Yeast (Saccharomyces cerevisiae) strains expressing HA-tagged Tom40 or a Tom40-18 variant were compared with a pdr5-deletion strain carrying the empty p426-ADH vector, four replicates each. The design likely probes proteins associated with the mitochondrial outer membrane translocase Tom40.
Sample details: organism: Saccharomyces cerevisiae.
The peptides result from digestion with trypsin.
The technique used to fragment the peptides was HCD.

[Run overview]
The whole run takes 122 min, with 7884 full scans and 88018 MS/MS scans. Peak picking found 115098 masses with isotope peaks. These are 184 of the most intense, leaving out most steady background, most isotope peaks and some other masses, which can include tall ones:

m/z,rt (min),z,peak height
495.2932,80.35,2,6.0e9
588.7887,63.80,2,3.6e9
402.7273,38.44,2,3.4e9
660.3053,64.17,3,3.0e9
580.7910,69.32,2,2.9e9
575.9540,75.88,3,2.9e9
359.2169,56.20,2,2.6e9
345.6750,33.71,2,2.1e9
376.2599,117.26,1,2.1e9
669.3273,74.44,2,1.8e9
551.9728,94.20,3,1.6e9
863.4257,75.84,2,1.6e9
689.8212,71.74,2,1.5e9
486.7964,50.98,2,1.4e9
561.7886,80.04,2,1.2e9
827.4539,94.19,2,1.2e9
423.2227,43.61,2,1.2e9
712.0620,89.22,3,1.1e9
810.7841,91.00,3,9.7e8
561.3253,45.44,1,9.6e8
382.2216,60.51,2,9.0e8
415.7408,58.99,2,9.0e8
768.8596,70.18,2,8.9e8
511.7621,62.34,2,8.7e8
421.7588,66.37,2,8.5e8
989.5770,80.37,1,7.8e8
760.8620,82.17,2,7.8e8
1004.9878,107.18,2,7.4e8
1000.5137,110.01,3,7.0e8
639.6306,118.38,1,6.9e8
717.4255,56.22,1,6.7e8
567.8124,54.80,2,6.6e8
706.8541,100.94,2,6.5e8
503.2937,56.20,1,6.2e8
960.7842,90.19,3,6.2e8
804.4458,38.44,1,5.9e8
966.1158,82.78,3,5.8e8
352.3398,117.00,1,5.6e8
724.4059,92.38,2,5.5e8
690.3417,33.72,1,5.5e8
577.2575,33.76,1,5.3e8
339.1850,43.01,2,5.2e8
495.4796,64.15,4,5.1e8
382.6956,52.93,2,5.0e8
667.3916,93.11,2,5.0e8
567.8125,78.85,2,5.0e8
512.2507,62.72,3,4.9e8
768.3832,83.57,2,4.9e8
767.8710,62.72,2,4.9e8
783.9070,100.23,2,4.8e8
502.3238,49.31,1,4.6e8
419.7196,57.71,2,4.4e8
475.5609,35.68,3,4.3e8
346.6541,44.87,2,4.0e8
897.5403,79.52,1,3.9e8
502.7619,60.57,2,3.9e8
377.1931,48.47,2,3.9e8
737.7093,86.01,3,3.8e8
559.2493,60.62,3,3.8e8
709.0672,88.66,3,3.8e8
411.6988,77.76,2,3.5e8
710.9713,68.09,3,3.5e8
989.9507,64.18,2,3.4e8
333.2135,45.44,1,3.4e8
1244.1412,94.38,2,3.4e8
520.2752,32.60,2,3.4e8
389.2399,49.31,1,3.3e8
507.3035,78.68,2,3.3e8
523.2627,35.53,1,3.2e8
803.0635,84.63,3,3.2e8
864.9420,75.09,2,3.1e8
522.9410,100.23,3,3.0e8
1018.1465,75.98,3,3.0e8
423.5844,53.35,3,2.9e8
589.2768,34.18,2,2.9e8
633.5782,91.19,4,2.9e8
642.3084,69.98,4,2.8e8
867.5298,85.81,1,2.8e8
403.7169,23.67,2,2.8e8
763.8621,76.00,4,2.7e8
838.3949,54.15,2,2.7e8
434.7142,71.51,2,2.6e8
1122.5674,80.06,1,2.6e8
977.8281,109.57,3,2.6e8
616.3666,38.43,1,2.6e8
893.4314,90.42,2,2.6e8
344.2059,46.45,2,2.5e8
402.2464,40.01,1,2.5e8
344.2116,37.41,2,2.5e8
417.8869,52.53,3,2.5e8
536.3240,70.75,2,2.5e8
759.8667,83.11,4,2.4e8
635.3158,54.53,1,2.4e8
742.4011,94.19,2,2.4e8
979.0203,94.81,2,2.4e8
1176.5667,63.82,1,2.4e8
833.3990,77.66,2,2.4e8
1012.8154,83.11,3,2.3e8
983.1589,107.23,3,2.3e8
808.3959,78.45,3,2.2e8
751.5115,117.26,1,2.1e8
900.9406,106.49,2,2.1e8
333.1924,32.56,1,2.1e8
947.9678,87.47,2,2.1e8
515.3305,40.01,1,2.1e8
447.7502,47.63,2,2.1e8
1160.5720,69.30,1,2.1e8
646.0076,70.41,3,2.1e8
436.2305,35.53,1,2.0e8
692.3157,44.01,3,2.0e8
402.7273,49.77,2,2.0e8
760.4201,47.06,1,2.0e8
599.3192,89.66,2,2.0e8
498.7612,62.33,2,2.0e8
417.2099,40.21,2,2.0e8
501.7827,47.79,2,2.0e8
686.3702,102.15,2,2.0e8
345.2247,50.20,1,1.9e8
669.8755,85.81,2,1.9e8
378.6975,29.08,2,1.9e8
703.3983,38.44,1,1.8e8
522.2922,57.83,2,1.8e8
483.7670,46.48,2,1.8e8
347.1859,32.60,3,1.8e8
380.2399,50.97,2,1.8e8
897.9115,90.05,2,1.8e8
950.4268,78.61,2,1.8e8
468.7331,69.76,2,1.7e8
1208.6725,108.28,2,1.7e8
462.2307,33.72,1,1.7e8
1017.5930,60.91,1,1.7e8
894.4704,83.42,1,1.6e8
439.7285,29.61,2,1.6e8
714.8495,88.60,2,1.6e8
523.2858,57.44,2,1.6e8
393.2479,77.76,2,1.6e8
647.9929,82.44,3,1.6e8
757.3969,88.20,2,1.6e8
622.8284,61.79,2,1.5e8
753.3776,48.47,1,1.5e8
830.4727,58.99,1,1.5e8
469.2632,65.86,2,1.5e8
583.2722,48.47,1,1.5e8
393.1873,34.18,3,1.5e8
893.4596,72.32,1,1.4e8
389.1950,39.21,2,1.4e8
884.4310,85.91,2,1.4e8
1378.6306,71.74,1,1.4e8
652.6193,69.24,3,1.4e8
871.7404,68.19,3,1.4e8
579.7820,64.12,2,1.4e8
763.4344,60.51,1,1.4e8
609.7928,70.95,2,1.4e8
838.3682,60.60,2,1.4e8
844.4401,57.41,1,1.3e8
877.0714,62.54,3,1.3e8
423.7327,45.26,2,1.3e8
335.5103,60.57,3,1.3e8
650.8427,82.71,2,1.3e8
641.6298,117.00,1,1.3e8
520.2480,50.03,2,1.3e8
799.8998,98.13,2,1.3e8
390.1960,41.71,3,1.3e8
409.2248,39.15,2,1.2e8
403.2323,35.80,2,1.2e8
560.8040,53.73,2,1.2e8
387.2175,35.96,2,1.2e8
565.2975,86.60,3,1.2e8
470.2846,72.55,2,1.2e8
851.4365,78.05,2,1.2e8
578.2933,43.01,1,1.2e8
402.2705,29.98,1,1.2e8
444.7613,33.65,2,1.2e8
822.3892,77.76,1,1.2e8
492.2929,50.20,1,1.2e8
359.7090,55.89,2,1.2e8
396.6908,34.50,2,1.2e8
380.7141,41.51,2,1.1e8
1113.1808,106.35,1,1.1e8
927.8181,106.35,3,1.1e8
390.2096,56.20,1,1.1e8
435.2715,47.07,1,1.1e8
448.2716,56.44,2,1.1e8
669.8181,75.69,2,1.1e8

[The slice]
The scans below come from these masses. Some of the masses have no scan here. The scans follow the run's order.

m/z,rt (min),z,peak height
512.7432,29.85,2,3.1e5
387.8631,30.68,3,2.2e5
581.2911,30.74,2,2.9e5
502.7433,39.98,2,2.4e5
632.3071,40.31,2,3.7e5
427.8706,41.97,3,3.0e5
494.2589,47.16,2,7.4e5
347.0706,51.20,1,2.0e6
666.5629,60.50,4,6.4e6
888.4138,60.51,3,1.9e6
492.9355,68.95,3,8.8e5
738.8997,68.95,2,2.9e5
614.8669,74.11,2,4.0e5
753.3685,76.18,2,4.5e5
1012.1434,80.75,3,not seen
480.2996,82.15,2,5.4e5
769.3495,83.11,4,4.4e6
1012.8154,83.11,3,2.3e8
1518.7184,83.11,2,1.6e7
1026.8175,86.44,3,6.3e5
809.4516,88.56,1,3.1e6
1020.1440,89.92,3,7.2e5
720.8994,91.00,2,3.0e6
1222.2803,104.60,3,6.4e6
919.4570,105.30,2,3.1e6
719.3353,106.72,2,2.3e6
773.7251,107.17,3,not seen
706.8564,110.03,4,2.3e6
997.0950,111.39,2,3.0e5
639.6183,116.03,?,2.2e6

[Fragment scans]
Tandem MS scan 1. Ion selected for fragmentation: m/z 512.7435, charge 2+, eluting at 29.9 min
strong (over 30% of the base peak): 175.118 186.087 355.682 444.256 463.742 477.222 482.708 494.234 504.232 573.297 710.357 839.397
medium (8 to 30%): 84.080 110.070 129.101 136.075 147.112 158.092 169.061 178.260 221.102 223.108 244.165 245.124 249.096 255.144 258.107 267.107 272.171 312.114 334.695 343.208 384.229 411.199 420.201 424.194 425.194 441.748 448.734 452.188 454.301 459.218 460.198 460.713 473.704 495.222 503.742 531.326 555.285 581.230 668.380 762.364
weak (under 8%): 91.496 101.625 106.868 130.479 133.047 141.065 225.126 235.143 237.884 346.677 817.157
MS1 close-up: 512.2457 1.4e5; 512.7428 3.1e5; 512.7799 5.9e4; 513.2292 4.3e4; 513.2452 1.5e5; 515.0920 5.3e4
Candidate: ANEHETAPR
Reliability: firm, 99%
Annotation: 110.07 immonium H, 158.09 a2, 169.06 b2-NH3, 175.12 y1, 186.09 b2, 249.10 internal EH-H2O, 255.14 y2-NH3, 267.11 internal EH, 272.17 y2, 343.21 y3, 346.68 y6-H2O++, 355.68 y6++, 411.20 y7-H2O++, 420.20 y7++, 424.19 a4, 444.26 y4, 452.19 b4, 477.22 y8++, 503.74 prec-H2O++, 504.23 prec-NH3++, 555.29 y5-H2O, 573.30 y5, 581.23 b5, 710.36 y6, 839.40 y7

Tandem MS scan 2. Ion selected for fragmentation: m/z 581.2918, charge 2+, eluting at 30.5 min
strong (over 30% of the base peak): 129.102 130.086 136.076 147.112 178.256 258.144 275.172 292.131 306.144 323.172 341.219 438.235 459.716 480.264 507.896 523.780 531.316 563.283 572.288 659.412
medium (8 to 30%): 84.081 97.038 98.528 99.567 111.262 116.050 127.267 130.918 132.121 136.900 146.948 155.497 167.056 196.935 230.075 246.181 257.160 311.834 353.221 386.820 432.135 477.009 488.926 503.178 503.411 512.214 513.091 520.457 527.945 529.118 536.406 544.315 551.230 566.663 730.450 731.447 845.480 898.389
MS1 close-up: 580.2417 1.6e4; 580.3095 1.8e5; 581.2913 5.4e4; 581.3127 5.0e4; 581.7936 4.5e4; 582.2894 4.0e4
Candidate: DSNDAKPSTVK
Reliability: firm, 99%
Annotation: 84.08 immonium K-NH3, 129.10 y1-H2O, 130.09 y1-NH3, 147.11 y1, 246.18 y2, 257.16 y5-H2O++, 432.14 b4, 480.26 y9++, 503.18 b5, 523.78 y10++, 531.32 y5, 572.29 prec-H2O++, 659.41 y6, 730.45 y7, 845.48 y8, 898.39 b9-H2O

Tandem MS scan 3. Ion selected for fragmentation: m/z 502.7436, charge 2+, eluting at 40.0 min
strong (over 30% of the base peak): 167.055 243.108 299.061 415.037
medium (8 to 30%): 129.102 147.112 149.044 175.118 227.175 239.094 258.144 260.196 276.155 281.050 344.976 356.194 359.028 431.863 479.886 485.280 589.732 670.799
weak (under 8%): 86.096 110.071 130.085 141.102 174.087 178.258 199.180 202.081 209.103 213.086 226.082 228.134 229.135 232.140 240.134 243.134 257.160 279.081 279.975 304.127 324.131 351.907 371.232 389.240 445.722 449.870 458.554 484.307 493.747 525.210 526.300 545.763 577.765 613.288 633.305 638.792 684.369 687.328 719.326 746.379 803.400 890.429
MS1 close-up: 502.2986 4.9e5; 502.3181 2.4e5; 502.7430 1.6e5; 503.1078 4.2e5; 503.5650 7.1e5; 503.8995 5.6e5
Candidate: NSGIYHGEK
Reliability: firm, 99%
Annotation: 86.10 immonium L/I, 110.07 immonium H, 129.10 y1-H2O, 130.09 y1-NH3, 147.11 y1, 174.09 a2, 202.08 b2, 258.14 y2-H2O, 276.16 y2, 445.72 y8++, 633.31 y5, 746.38 y6, 803.40 y7, 890.43 y8

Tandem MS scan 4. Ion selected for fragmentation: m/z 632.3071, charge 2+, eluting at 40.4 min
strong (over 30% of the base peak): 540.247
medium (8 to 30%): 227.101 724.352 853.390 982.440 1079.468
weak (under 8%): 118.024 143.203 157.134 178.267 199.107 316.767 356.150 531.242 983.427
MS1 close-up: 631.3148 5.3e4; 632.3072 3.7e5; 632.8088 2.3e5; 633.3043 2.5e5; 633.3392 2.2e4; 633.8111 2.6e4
Candidate: LAPEESSSSTQK
Reliability: good, 90%
Annotation: 157.13 a2, 199.11 internal PE-CO, 227.10 internal PE, 531.24 y10-H2O++, 540.25 y10++, 724.35 y7, 853.39 y8, 982.44 y9, 1079.47 y10

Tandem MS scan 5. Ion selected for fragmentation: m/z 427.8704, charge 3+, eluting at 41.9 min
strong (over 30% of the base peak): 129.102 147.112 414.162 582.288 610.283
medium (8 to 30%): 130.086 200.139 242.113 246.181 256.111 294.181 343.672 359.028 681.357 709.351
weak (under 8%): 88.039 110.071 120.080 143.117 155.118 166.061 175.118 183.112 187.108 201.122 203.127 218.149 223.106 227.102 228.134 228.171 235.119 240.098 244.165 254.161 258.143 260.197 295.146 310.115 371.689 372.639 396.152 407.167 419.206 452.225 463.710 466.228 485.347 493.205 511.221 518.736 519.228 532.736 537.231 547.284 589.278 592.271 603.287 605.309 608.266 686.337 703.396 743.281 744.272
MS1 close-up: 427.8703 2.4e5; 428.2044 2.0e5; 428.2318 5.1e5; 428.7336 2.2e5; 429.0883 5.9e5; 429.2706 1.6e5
Candidate: NLQGEHHGDFK
Reliability: firm, 99%
Annotation: 88.04 immonium D, 110.07 immonium H, 120.08 immonium F, 129.10 y1-H2O, 130.09 y1-NH3, 147.11 y1, 200.14 a2, 228.13 b2, 294.18 y2, 310.12 internal HGD, 463.71 y8++, 466.23 y4, 518.74 y9-H2O++, 519.23 y9-NH3++, 603.29 y5

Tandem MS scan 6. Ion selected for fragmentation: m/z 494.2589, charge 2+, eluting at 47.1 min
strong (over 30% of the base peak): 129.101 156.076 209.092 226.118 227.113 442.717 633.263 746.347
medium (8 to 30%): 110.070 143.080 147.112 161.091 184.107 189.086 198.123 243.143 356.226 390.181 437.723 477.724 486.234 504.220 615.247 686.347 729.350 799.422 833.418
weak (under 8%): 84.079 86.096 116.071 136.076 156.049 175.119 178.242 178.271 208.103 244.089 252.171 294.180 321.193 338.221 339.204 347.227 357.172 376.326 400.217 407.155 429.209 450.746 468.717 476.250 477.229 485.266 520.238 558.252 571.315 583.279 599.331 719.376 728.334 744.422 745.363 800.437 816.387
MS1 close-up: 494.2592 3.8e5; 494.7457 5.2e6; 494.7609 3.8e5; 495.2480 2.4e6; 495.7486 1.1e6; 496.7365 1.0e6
Candidate: STLDSHSLK
Reliability: good, 95%
Annotation: 84.08 immonium K-NH3, 86.10 immonium L/I, 110.07 immonium H, 129.10 y1-H2O, 147.11 y1, 161.09 a2, 189.09 b2, 347.23 y3, 400.22 y7++, 450.75 y8++, 504.22 b5, 571.32 y5, 686.35 y6, 728.33 b7, 799.42 y7

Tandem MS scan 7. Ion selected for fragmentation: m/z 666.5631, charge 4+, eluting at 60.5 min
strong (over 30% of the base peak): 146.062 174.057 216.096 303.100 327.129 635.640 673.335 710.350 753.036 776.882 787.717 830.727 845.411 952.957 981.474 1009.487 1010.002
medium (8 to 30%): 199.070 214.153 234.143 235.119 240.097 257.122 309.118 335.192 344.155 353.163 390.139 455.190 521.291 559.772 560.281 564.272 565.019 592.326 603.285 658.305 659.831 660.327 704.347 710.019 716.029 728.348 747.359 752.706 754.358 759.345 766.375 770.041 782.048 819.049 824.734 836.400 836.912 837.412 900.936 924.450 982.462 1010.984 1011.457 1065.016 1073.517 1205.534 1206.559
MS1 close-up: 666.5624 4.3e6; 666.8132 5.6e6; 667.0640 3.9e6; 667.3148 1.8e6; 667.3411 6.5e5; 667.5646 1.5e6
Candidate: [+42.0106]-MESQQLSQHPHISHGSAC[+71.0371]ASVTSK
Reliability: good, 90%
Annotation: 146.06 a1, 174.06 b1, 216.10 internal SQ, 234.14 y2, 235.12 internal HP, 257.12 internal QQ, 303.10 b2, 335.19 y3, 344.16 internal SQQ, 390.14 b3, 521.29 y5, 559.77 y11++, 592.33 y6, 603.29 y12++, 635.64 y18+++, 659.83 y13++, 673.34 y19+++, 716.03 y20+++, 728.35 y14++, 759.35 b6, 766.38 y7, 776.88 y15++, 787.72 y22+++, 830.73 y23+++, 836.40 y16-H2O++, 836.91 y16-NH3++, 837.41 y8, 845.41 y16++, 900.94 y17-NH3++, 924.45 y9, 952.96 y18++, 981.47 y10, 1009.49 y19++, 1065.02 y20-NH3++, 1073.52 y20++, 1205.53 y12, 1206.56 b22-H2O++

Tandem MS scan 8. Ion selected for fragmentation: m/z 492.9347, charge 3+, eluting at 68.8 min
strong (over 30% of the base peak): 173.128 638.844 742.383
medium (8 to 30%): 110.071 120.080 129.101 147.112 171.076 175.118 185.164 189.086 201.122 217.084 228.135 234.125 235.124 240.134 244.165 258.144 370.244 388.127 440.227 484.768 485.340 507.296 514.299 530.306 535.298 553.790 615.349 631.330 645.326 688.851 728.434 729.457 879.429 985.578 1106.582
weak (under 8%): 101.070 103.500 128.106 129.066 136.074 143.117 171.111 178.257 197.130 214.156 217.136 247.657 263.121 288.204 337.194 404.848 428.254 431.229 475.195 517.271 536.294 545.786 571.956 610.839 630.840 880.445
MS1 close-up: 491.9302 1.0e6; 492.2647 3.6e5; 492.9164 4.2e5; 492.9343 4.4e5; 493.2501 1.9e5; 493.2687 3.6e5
Candidate: TVGIGGLHPDNIQR
Reliability: firm, 99%
Annotation: 101.07 immonium Q, 110.07 immonium H, 143.12 internal GI-CO, 171.11 internal GI, 173.13 a2, 175.12 y1, 201.12 b2, 228.14 internal NI, 240.13 b3-H2O, 258.14 b3, 428.25 b5, 440.23 y7++, 530.31 y4, 553.79 y10++, 638.84 y12++, 645.33 y5, 742.38 y6, 879.43 y7, 1106.58 y10

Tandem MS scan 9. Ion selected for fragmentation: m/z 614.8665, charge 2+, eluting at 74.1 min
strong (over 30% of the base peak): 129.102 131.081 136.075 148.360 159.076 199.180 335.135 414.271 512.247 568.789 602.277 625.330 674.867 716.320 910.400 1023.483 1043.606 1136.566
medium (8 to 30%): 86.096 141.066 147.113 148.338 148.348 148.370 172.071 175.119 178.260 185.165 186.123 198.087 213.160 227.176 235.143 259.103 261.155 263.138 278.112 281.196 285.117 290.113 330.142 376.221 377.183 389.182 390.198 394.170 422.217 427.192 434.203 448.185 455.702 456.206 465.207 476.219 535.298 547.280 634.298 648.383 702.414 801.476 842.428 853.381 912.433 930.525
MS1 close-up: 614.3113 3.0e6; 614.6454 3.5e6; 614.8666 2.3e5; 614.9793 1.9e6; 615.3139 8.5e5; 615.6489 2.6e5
Candidate: GKLEVTIIEAR
Reliability: good, 90%
Annotation: 86.10 immonium L/I, 175.12 y1, 186.12 b2, 281.20 b3-H2O, 702.41 y6, 801.48 y7, 930.53 y8, 1043.61 y9

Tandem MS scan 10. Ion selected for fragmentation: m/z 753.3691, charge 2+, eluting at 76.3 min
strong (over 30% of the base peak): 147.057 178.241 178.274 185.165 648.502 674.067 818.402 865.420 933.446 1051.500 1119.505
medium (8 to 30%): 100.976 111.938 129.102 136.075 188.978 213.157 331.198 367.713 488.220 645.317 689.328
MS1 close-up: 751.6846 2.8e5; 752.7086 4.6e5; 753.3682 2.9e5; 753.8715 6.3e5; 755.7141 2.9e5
Candidate: VLC[+71.0371]SVDPQFDPSK
Reliability: good, 90%
Annotation: 129.10 y1-H2O, 185.17 a2, 213.16 b2, 331.20 y3, 818.40 y7, 933.45 y8

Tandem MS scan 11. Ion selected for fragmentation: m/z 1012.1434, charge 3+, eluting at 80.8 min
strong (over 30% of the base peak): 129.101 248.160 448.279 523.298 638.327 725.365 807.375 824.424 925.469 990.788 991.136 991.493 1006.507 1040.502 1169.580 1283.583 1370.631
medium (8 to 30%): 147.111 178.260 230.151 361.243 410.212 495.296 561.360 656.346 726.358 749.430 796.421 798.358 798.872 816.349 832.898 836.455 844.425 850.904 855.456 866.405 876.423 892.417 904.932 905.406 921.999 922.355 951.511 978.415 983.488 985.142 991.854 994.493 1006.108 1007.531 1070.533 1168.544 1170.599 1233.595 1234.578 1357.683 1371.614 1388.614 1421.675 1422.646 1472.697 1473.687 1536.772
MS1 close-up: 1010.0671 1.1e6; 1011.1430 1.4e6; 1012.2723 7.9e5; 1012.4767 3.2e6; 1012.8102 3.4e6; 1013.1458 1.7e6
Candidate: RD(-18.01)GVLDSVTDQDSKDSTYSM(+15.99)SSTLSLTK
Reliability: good, 85%
Annotation: 129.10 y1-H2O, 147.11 y1, 230.15 y2-H2O, 248.16 y2, 361.24 y3, 410.21 b4, 448.28 y4, 523.30 b5, 561.36 y5, 638.33 b6, 725.37 b7, 749.43 y7, 798.36 b15-H2O++, 798.87 b15-NH3++, 807.38 b15++, 824.42 b8, 832.90 y15++, 844.43 y16-CH4SO++, 850.90 b16++, 876.42 y16++, 892.42 b17-H2O++, 925.47 b9, 1040.50 b10, 1070.53 y10, 1168.54 b11, 1233.60 y11, 1283.58 b12, 1357.68 y13-CH4SO, 1370.63 b13, 1421.68 y13

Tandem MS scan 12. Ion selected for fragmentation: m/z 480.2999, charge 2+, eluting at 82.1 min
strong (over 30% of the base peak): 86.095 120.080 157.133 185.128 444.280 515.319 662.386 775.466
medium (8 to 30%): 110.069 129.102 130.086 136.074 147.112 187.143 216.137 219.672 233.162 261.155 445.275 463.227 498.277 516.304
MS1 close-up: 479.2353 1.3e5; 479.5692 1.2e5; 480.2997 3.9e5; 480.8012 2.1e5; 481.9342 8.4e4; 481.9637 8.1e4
Candidate: AIIFAPTVK
Reliability: firm, 99%
Annotation: 86.10 immonium L/I, 120.08 immonium F, 129.10 y1-H2O, 130.09 y1-NH3, 147.11 y1, 157.13 a2, 185.13 b2, 444.28 y4, 445.28 b4, 515.32 y5, 662.39 y6, 775.47 y7

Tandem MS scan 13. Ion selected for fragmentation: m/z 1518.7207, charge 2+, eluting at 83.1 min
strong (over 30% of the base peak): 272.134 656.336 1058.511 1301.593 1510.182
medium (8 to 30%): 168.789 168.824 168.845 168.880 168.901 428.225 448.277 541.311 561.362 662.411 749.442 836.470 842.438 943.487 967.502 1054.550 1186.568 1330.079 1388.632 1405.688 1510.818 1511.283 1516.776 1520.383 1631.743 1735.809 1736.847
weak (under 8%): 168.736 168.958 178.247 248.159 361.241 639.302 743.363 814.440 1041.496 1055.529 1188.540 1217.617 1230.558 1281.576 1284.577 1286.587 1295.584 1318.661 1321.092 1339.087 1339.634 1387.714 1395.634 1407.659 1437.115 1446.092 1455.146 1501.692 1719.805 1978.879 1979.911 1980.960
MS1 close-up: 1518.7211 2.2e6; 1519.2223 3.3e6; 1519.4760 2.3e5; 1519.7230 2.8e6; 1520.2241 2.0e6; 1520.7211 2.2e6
Against scan 11, this peptide measures about 2.02 Da heavier. Recurring here: scan 11's y2, y3, y4, y5 and y7.
Candidate: RDGVLDSVTDQDSKDSTYSMSSTLSLTK
Reliability: firm, 99%
Annotation: 248.16 y2, 272.13 b2, 361.24 y3, 428.23 b4, 448.28 y4, 541.31 b5, 561.36 y5, 639.30 b6-NH3, 656.34 b6, 662.41 y6, 743.36 b7, 749.44 y7, 814.44 a8, 836.47 y8, 842.44 b8, 943.49 b9, 967.50 y9, 1041.50 b10-NH3, 1054.55 y10, 1058.51 b10, 1186.57 b11, 1217.62 y11, 1284.58 b12-NH3, 1286.59 b24-NH3++, 1301.59 b12, 1318.66 y12, 1330.08 b25-NH3++, 1388.63 b13, 1405.69 y13, 1510.18 prec-NH3++, 1631.74 b15, 1735.81 y16

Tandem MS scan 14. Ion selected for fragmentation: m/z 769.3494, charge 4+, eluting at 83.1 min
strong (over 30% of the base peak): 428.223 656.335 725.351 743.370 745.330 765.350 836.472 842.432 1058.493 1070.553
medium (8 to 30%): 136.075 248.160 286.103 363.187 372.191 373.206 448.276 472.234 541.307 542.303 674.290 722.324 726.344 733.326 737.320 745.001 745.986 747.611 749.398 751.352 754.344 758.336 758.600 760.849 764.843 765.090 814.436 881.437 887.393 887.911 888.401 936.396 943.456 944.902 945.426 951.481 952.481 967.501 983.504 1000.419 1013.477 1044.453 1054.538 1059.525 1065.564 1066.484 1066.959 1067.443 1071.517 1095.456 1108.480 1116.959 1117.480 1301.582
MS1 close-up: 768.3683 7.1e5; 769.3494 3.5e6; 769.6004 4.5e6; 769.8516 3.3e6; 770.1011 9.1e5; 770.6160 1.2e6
Candidate: RDGVLDSVTDQDSKDSTYSMSSTLSLTK with a calcium ion in place of two protons (+37.947 Da); the site is not settled
Reliability: tentative, 40%
Annotation: 136.08 immonium Y, 248.16 y2, 363.19 b7-H2O++, 372.19 b7++, 428.22 b4, 448.28 y4, 541.31 b5, 656.34 b6, 674.29 b18+++, 725.35 b7-H2O, 726.34 b7-NH3, 743.37 b7, 745.00 y20+++, 745.33 y20+++ isotope, 764.84 prec-H2O++++, 765.09 prec-NH3++++, 814.44 a8, 836.47 y8, 842.43 b8, 887.39 y16++, 936.40 y17-NH3++, 944.90 y17++, 967.50 y9, 1000.42 y18-NH3++, 1054.54 y10, 1058.49 b10, 1108.48 y20-NH3++, 1116.96 y20++, 1301.58 b12

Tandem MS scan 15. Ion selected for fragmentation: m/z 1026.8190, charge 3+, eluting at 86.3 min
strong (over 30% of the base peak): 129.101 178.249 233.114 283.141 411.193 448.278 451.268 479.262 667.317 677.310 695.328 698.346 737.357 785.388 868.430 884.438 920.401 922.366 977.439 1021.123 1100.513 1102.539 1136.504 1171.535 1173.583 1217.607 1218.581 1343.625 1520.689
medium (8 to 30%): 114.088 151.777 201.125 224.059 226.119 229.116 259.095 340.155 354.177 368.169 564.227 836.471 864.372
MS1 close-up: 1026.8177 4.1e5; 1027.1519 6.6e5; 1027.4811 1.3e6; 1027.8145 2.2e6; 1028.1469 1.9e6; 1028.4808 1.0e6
Candidate: no confident match

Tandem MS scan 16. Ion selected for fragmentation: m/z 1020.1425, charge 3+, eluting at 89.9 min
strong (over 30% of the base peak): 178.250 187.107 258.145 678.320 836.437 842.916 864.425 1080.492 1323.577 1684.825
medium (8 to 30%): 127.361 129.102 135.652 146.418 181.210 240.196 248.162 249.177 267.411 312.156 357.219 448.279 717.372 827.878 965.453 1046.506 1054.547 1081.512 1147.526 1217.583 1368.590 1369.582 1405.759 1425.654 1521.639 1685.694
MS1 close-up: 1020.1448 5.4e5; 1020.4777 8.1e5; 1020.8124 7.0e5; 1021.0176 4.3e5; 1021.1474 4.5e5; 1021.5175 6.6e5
Candidate: RDGVLDSVTDQDSKDSTYSMSSTLSLTK with a sodium ion in place of a proton (+21.982 Da) (unlocalised)
Reliability: tentative, 40%
Annotation: 129.10 y1-H2O, 248.16 y2, 448.28 y4, 678.32 b6, 864.43 b8, 965.45 b9, 1054.55 y10, 1080.49 b10, 1147.53 y21++, 1323.58 b12

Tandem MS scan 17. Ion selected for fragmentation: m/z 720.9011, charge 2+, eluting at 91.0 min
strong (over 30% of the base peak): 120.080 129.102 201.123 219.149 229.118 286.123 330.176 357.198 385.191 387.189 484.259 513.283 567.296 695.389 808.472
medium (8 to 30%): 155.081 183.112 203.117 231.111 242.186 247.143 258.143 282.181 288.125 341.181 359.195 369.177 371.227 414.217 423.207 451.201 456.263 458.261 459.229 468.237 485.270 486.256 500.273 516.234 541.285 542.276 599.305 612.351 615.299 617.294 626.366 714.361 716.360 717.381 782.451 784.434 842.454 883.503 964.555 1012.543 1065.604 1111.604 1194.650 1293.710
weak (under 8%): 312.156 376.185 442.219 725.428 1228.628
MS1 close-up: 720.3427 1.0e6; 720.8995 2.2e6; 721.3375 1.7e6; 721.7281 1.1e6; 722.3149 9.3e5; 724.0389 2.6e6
Candidate: KLEDLVTPAGAVDL
Reliability: tentative, 50%
Annotation: 229.12 y2-H2O, 242.19 b2, 371.23 b3, 458.26 a4, 468.24 b4-H2O, 486.26 b4, 842.45 y9, 1194.65 b12

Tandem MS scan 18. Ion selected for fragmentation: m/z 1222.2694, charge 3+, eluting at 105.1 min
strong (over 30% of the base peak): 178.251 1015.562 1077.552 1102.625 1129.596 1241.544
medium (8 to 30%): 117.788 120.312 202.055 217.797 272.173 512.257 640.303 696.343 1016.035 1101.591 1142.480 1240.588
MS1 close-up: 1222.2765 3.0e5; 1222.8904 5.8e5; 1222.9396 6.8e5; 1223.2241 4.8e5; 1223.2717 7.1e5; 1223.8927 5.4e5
Candidate: unassigned

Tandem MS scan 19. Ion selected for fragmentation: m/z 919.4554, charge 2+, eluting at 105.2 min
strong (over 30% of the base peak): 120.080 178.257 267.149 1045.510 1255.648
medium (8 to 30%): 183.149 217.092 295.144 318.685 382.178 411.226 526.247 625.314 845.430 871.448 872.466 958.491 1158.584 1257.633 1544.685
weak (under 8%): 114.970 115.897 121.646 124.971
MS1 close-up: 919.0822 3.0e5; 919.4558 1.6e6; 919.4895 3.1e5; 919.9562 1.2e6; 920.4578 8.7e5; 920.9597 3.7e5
Candidate: FFSSNPISSFVVDTYK
Reliability: firm, 99%
Annotation: 120.08 immonium F, 267.15 a2, 295.14 b2, 382.18 b3, 411.23 y3, 526.25 y4, 625.31 y5, 871.45 y7, 958.49 y8, 1045.51 y9, 1158.58 y10, 1255.65 y11

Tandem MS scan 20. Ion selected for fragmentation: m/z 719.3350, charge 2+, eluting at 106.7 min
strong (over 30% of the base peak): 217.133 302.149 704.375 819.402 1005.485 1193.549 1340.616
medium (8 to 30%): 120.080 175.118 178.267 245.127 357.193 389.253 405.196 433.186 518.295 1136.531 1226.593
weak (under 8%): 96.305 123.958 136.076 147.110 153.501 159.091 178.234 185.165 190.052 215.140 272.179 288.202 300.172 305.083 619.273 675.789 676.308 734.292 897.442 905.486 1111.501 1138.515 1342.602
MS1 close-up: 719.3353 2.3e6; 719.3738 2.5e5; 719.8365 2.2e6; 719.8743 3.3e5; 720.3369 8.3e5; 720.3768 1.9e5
Candidate: PFGMWDWETLR
Reliability: firm, 99%
Annotation: 120.08 immonium F, 159.09 immonium W, 175.12 y1, 215.14 internal TL, 217.13 a2, 245.13 b2, 288.20 y2, 302.15 b3, 389.25 y3, 405.20 a4, 433.19 b4, 518.30 y4, 619.27 b5, 704.38 y5, 734.29 b6, 819.40 y6, 1005.49 y7, 1136.53 y8, 1193.55 y9, 1340.62 y10

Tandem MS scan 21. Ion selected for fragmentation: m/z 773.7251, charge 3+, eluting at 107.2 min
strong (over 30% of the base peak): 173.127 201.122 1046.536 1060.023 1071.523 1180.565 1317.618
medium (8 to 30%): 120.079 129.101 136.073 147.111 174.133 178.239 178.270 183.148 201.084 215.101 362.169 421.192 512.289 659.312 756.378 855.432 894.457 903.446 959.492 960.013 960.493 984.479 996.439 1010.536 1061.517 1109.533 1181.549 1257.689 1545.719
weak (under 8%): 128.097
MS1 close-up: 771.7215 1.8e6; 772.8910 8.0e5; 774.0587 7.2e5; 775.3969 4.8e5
Candidate: TVAELFLDIHAIYEEQQGSR
Reliability: good, 90%
Annotation: 120.08 immonium F, 136.07 immonium Y, 173.13 a2, 174.13 a2 isotope, 201.12 b2, 659.31 y11++, 903.45 y15++, 996.44 y8, 1060.02 y18++, 1109.53 y9, 1180.57 y10, 1317.62 y11, 1545.72 y13

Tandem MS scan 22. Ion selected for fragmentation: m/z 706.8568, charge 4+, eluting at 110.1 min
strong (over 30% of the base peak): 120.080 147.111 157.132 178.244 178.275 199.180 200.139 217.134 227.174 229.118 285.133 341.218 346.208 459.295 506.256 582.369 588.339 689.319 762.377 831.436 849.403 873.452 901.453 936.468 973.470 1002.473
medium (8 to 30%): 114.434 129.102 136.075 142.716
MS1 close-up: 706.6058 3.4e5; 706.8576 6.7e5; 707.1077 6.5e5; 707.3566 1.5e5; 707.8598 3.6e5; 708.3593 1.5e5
Candidate: LLNIQIFETIYHASMEASC[+71.0371]ELAQK via the M+1 peak
Reliability: good, 90%
Annotation: 120.08 immonium F, 129.10 y1-H2O, 136.08 immonium Y, 147.11 y1, 199.18 a2, 227.17 b2, 341.22 b3, 346.21 y3, 459.30 y4, 582.37 b5, 588.34 y5, 762.38 y6, 849.40 y7

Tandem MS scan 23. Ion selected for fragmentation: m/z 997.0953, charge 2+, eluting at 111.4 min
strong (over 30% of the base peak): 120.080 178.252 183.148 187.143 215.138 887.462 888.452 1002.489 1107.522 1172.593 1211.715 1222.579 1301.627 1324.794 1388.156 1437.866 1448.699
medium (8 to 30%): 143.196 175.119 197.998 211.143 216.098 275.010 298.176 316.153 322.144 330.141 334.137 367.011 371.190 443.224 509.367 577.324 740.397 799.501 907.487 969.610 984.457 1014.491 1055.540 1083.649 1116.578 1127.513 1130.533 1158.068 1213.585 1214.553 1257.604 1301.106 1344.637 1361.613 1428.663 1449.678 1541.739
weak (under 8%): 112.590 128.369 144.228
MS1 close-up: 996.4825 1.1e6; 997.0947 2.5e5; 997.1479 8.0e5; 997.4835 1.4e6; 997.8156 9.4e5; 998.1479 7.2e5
Candidate: NTNLILIQNGLGVLELLR
Reliability: firm, 99%
Annotation: 175.12 y1, 216.10 b2, 330.14 b3, 443.22 b4, 799.50 y7, 969.61 y9, 1083.65 y10, 1211.72 y11, 1324.79 y12, 1437.87 y13

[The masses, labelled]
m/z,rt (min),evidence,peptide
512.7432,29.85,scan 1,ANEHETAPR
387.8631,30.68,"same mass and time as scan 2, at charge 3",DSNDAKPSTVK
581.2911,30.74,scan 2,DSNDAKPSTVK
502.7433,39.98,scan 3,NSGIYHGEK
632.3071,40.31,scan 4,LAPEESSSSTQK
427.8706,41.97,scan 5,NLQGEHHGDFK
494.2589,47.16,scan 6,STLDSHSLK
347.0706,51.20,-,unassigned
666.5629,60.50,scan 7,[+42.0106]-MESQQLSQHPHISHGSAC[+71.0371]ASVTSK
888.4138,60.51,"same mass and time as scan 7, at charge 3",[+42.0106]-MESQQLSQHPHISHGSAC[+71.0371]ASVTSK
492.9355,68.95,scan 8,TVGIGGLHPDNIQR
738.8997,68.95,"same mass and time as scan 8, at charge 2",TVGIGGLHPDNIQR
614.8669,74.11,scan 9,GKLEVTIIEAR
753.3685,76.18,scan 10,VLC[+71.0371]SVDPQFDPSK
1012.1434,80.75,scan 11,RD(-18.01)GVLDSVTDQDSKDSTYSM(+15.99)SSTLSLTK
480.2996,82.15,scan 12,AIIFAPTVK
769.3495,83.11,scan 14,"RDGVLDSVTDQDSKDSTYSMSSTLSLTK and a calcium ion in place of two protons (+37.947 Da), position not fixed by the fragments (only a guess)"
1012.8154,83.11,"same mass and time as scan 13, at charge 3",RDGVLDSVTDQDSKDSTYSMSSTLSLTK
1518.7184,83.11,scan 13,RDGVLDSVTDQDSKDSTYSMSSTLSLTK
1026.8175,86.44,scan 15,unassigned
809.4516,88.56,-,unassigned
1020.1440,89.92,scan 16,"RDGVLDSVTDQDSKDSTYSMSSTLSLTK and a sodium ion in place of a proton (+21.982 Da), position not fixed by the fragments (only a guess)"
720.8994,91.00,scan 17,KLEDLVTPAGAVDL (uncertain)
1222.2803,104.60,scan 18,unassigned
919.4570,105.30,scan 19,FFSSNPISSFVVDTYK
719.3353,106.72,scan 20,PFGMWDWETLR
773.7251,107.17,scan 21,TVAELFLDIHAIYEEQQGSR
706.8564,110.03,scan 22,LLNIQIFETIYHASMEASC[+71.0371]ELAQK via the M+1 peak
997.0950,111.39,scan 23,NTNLILIQNGLGVLELLR
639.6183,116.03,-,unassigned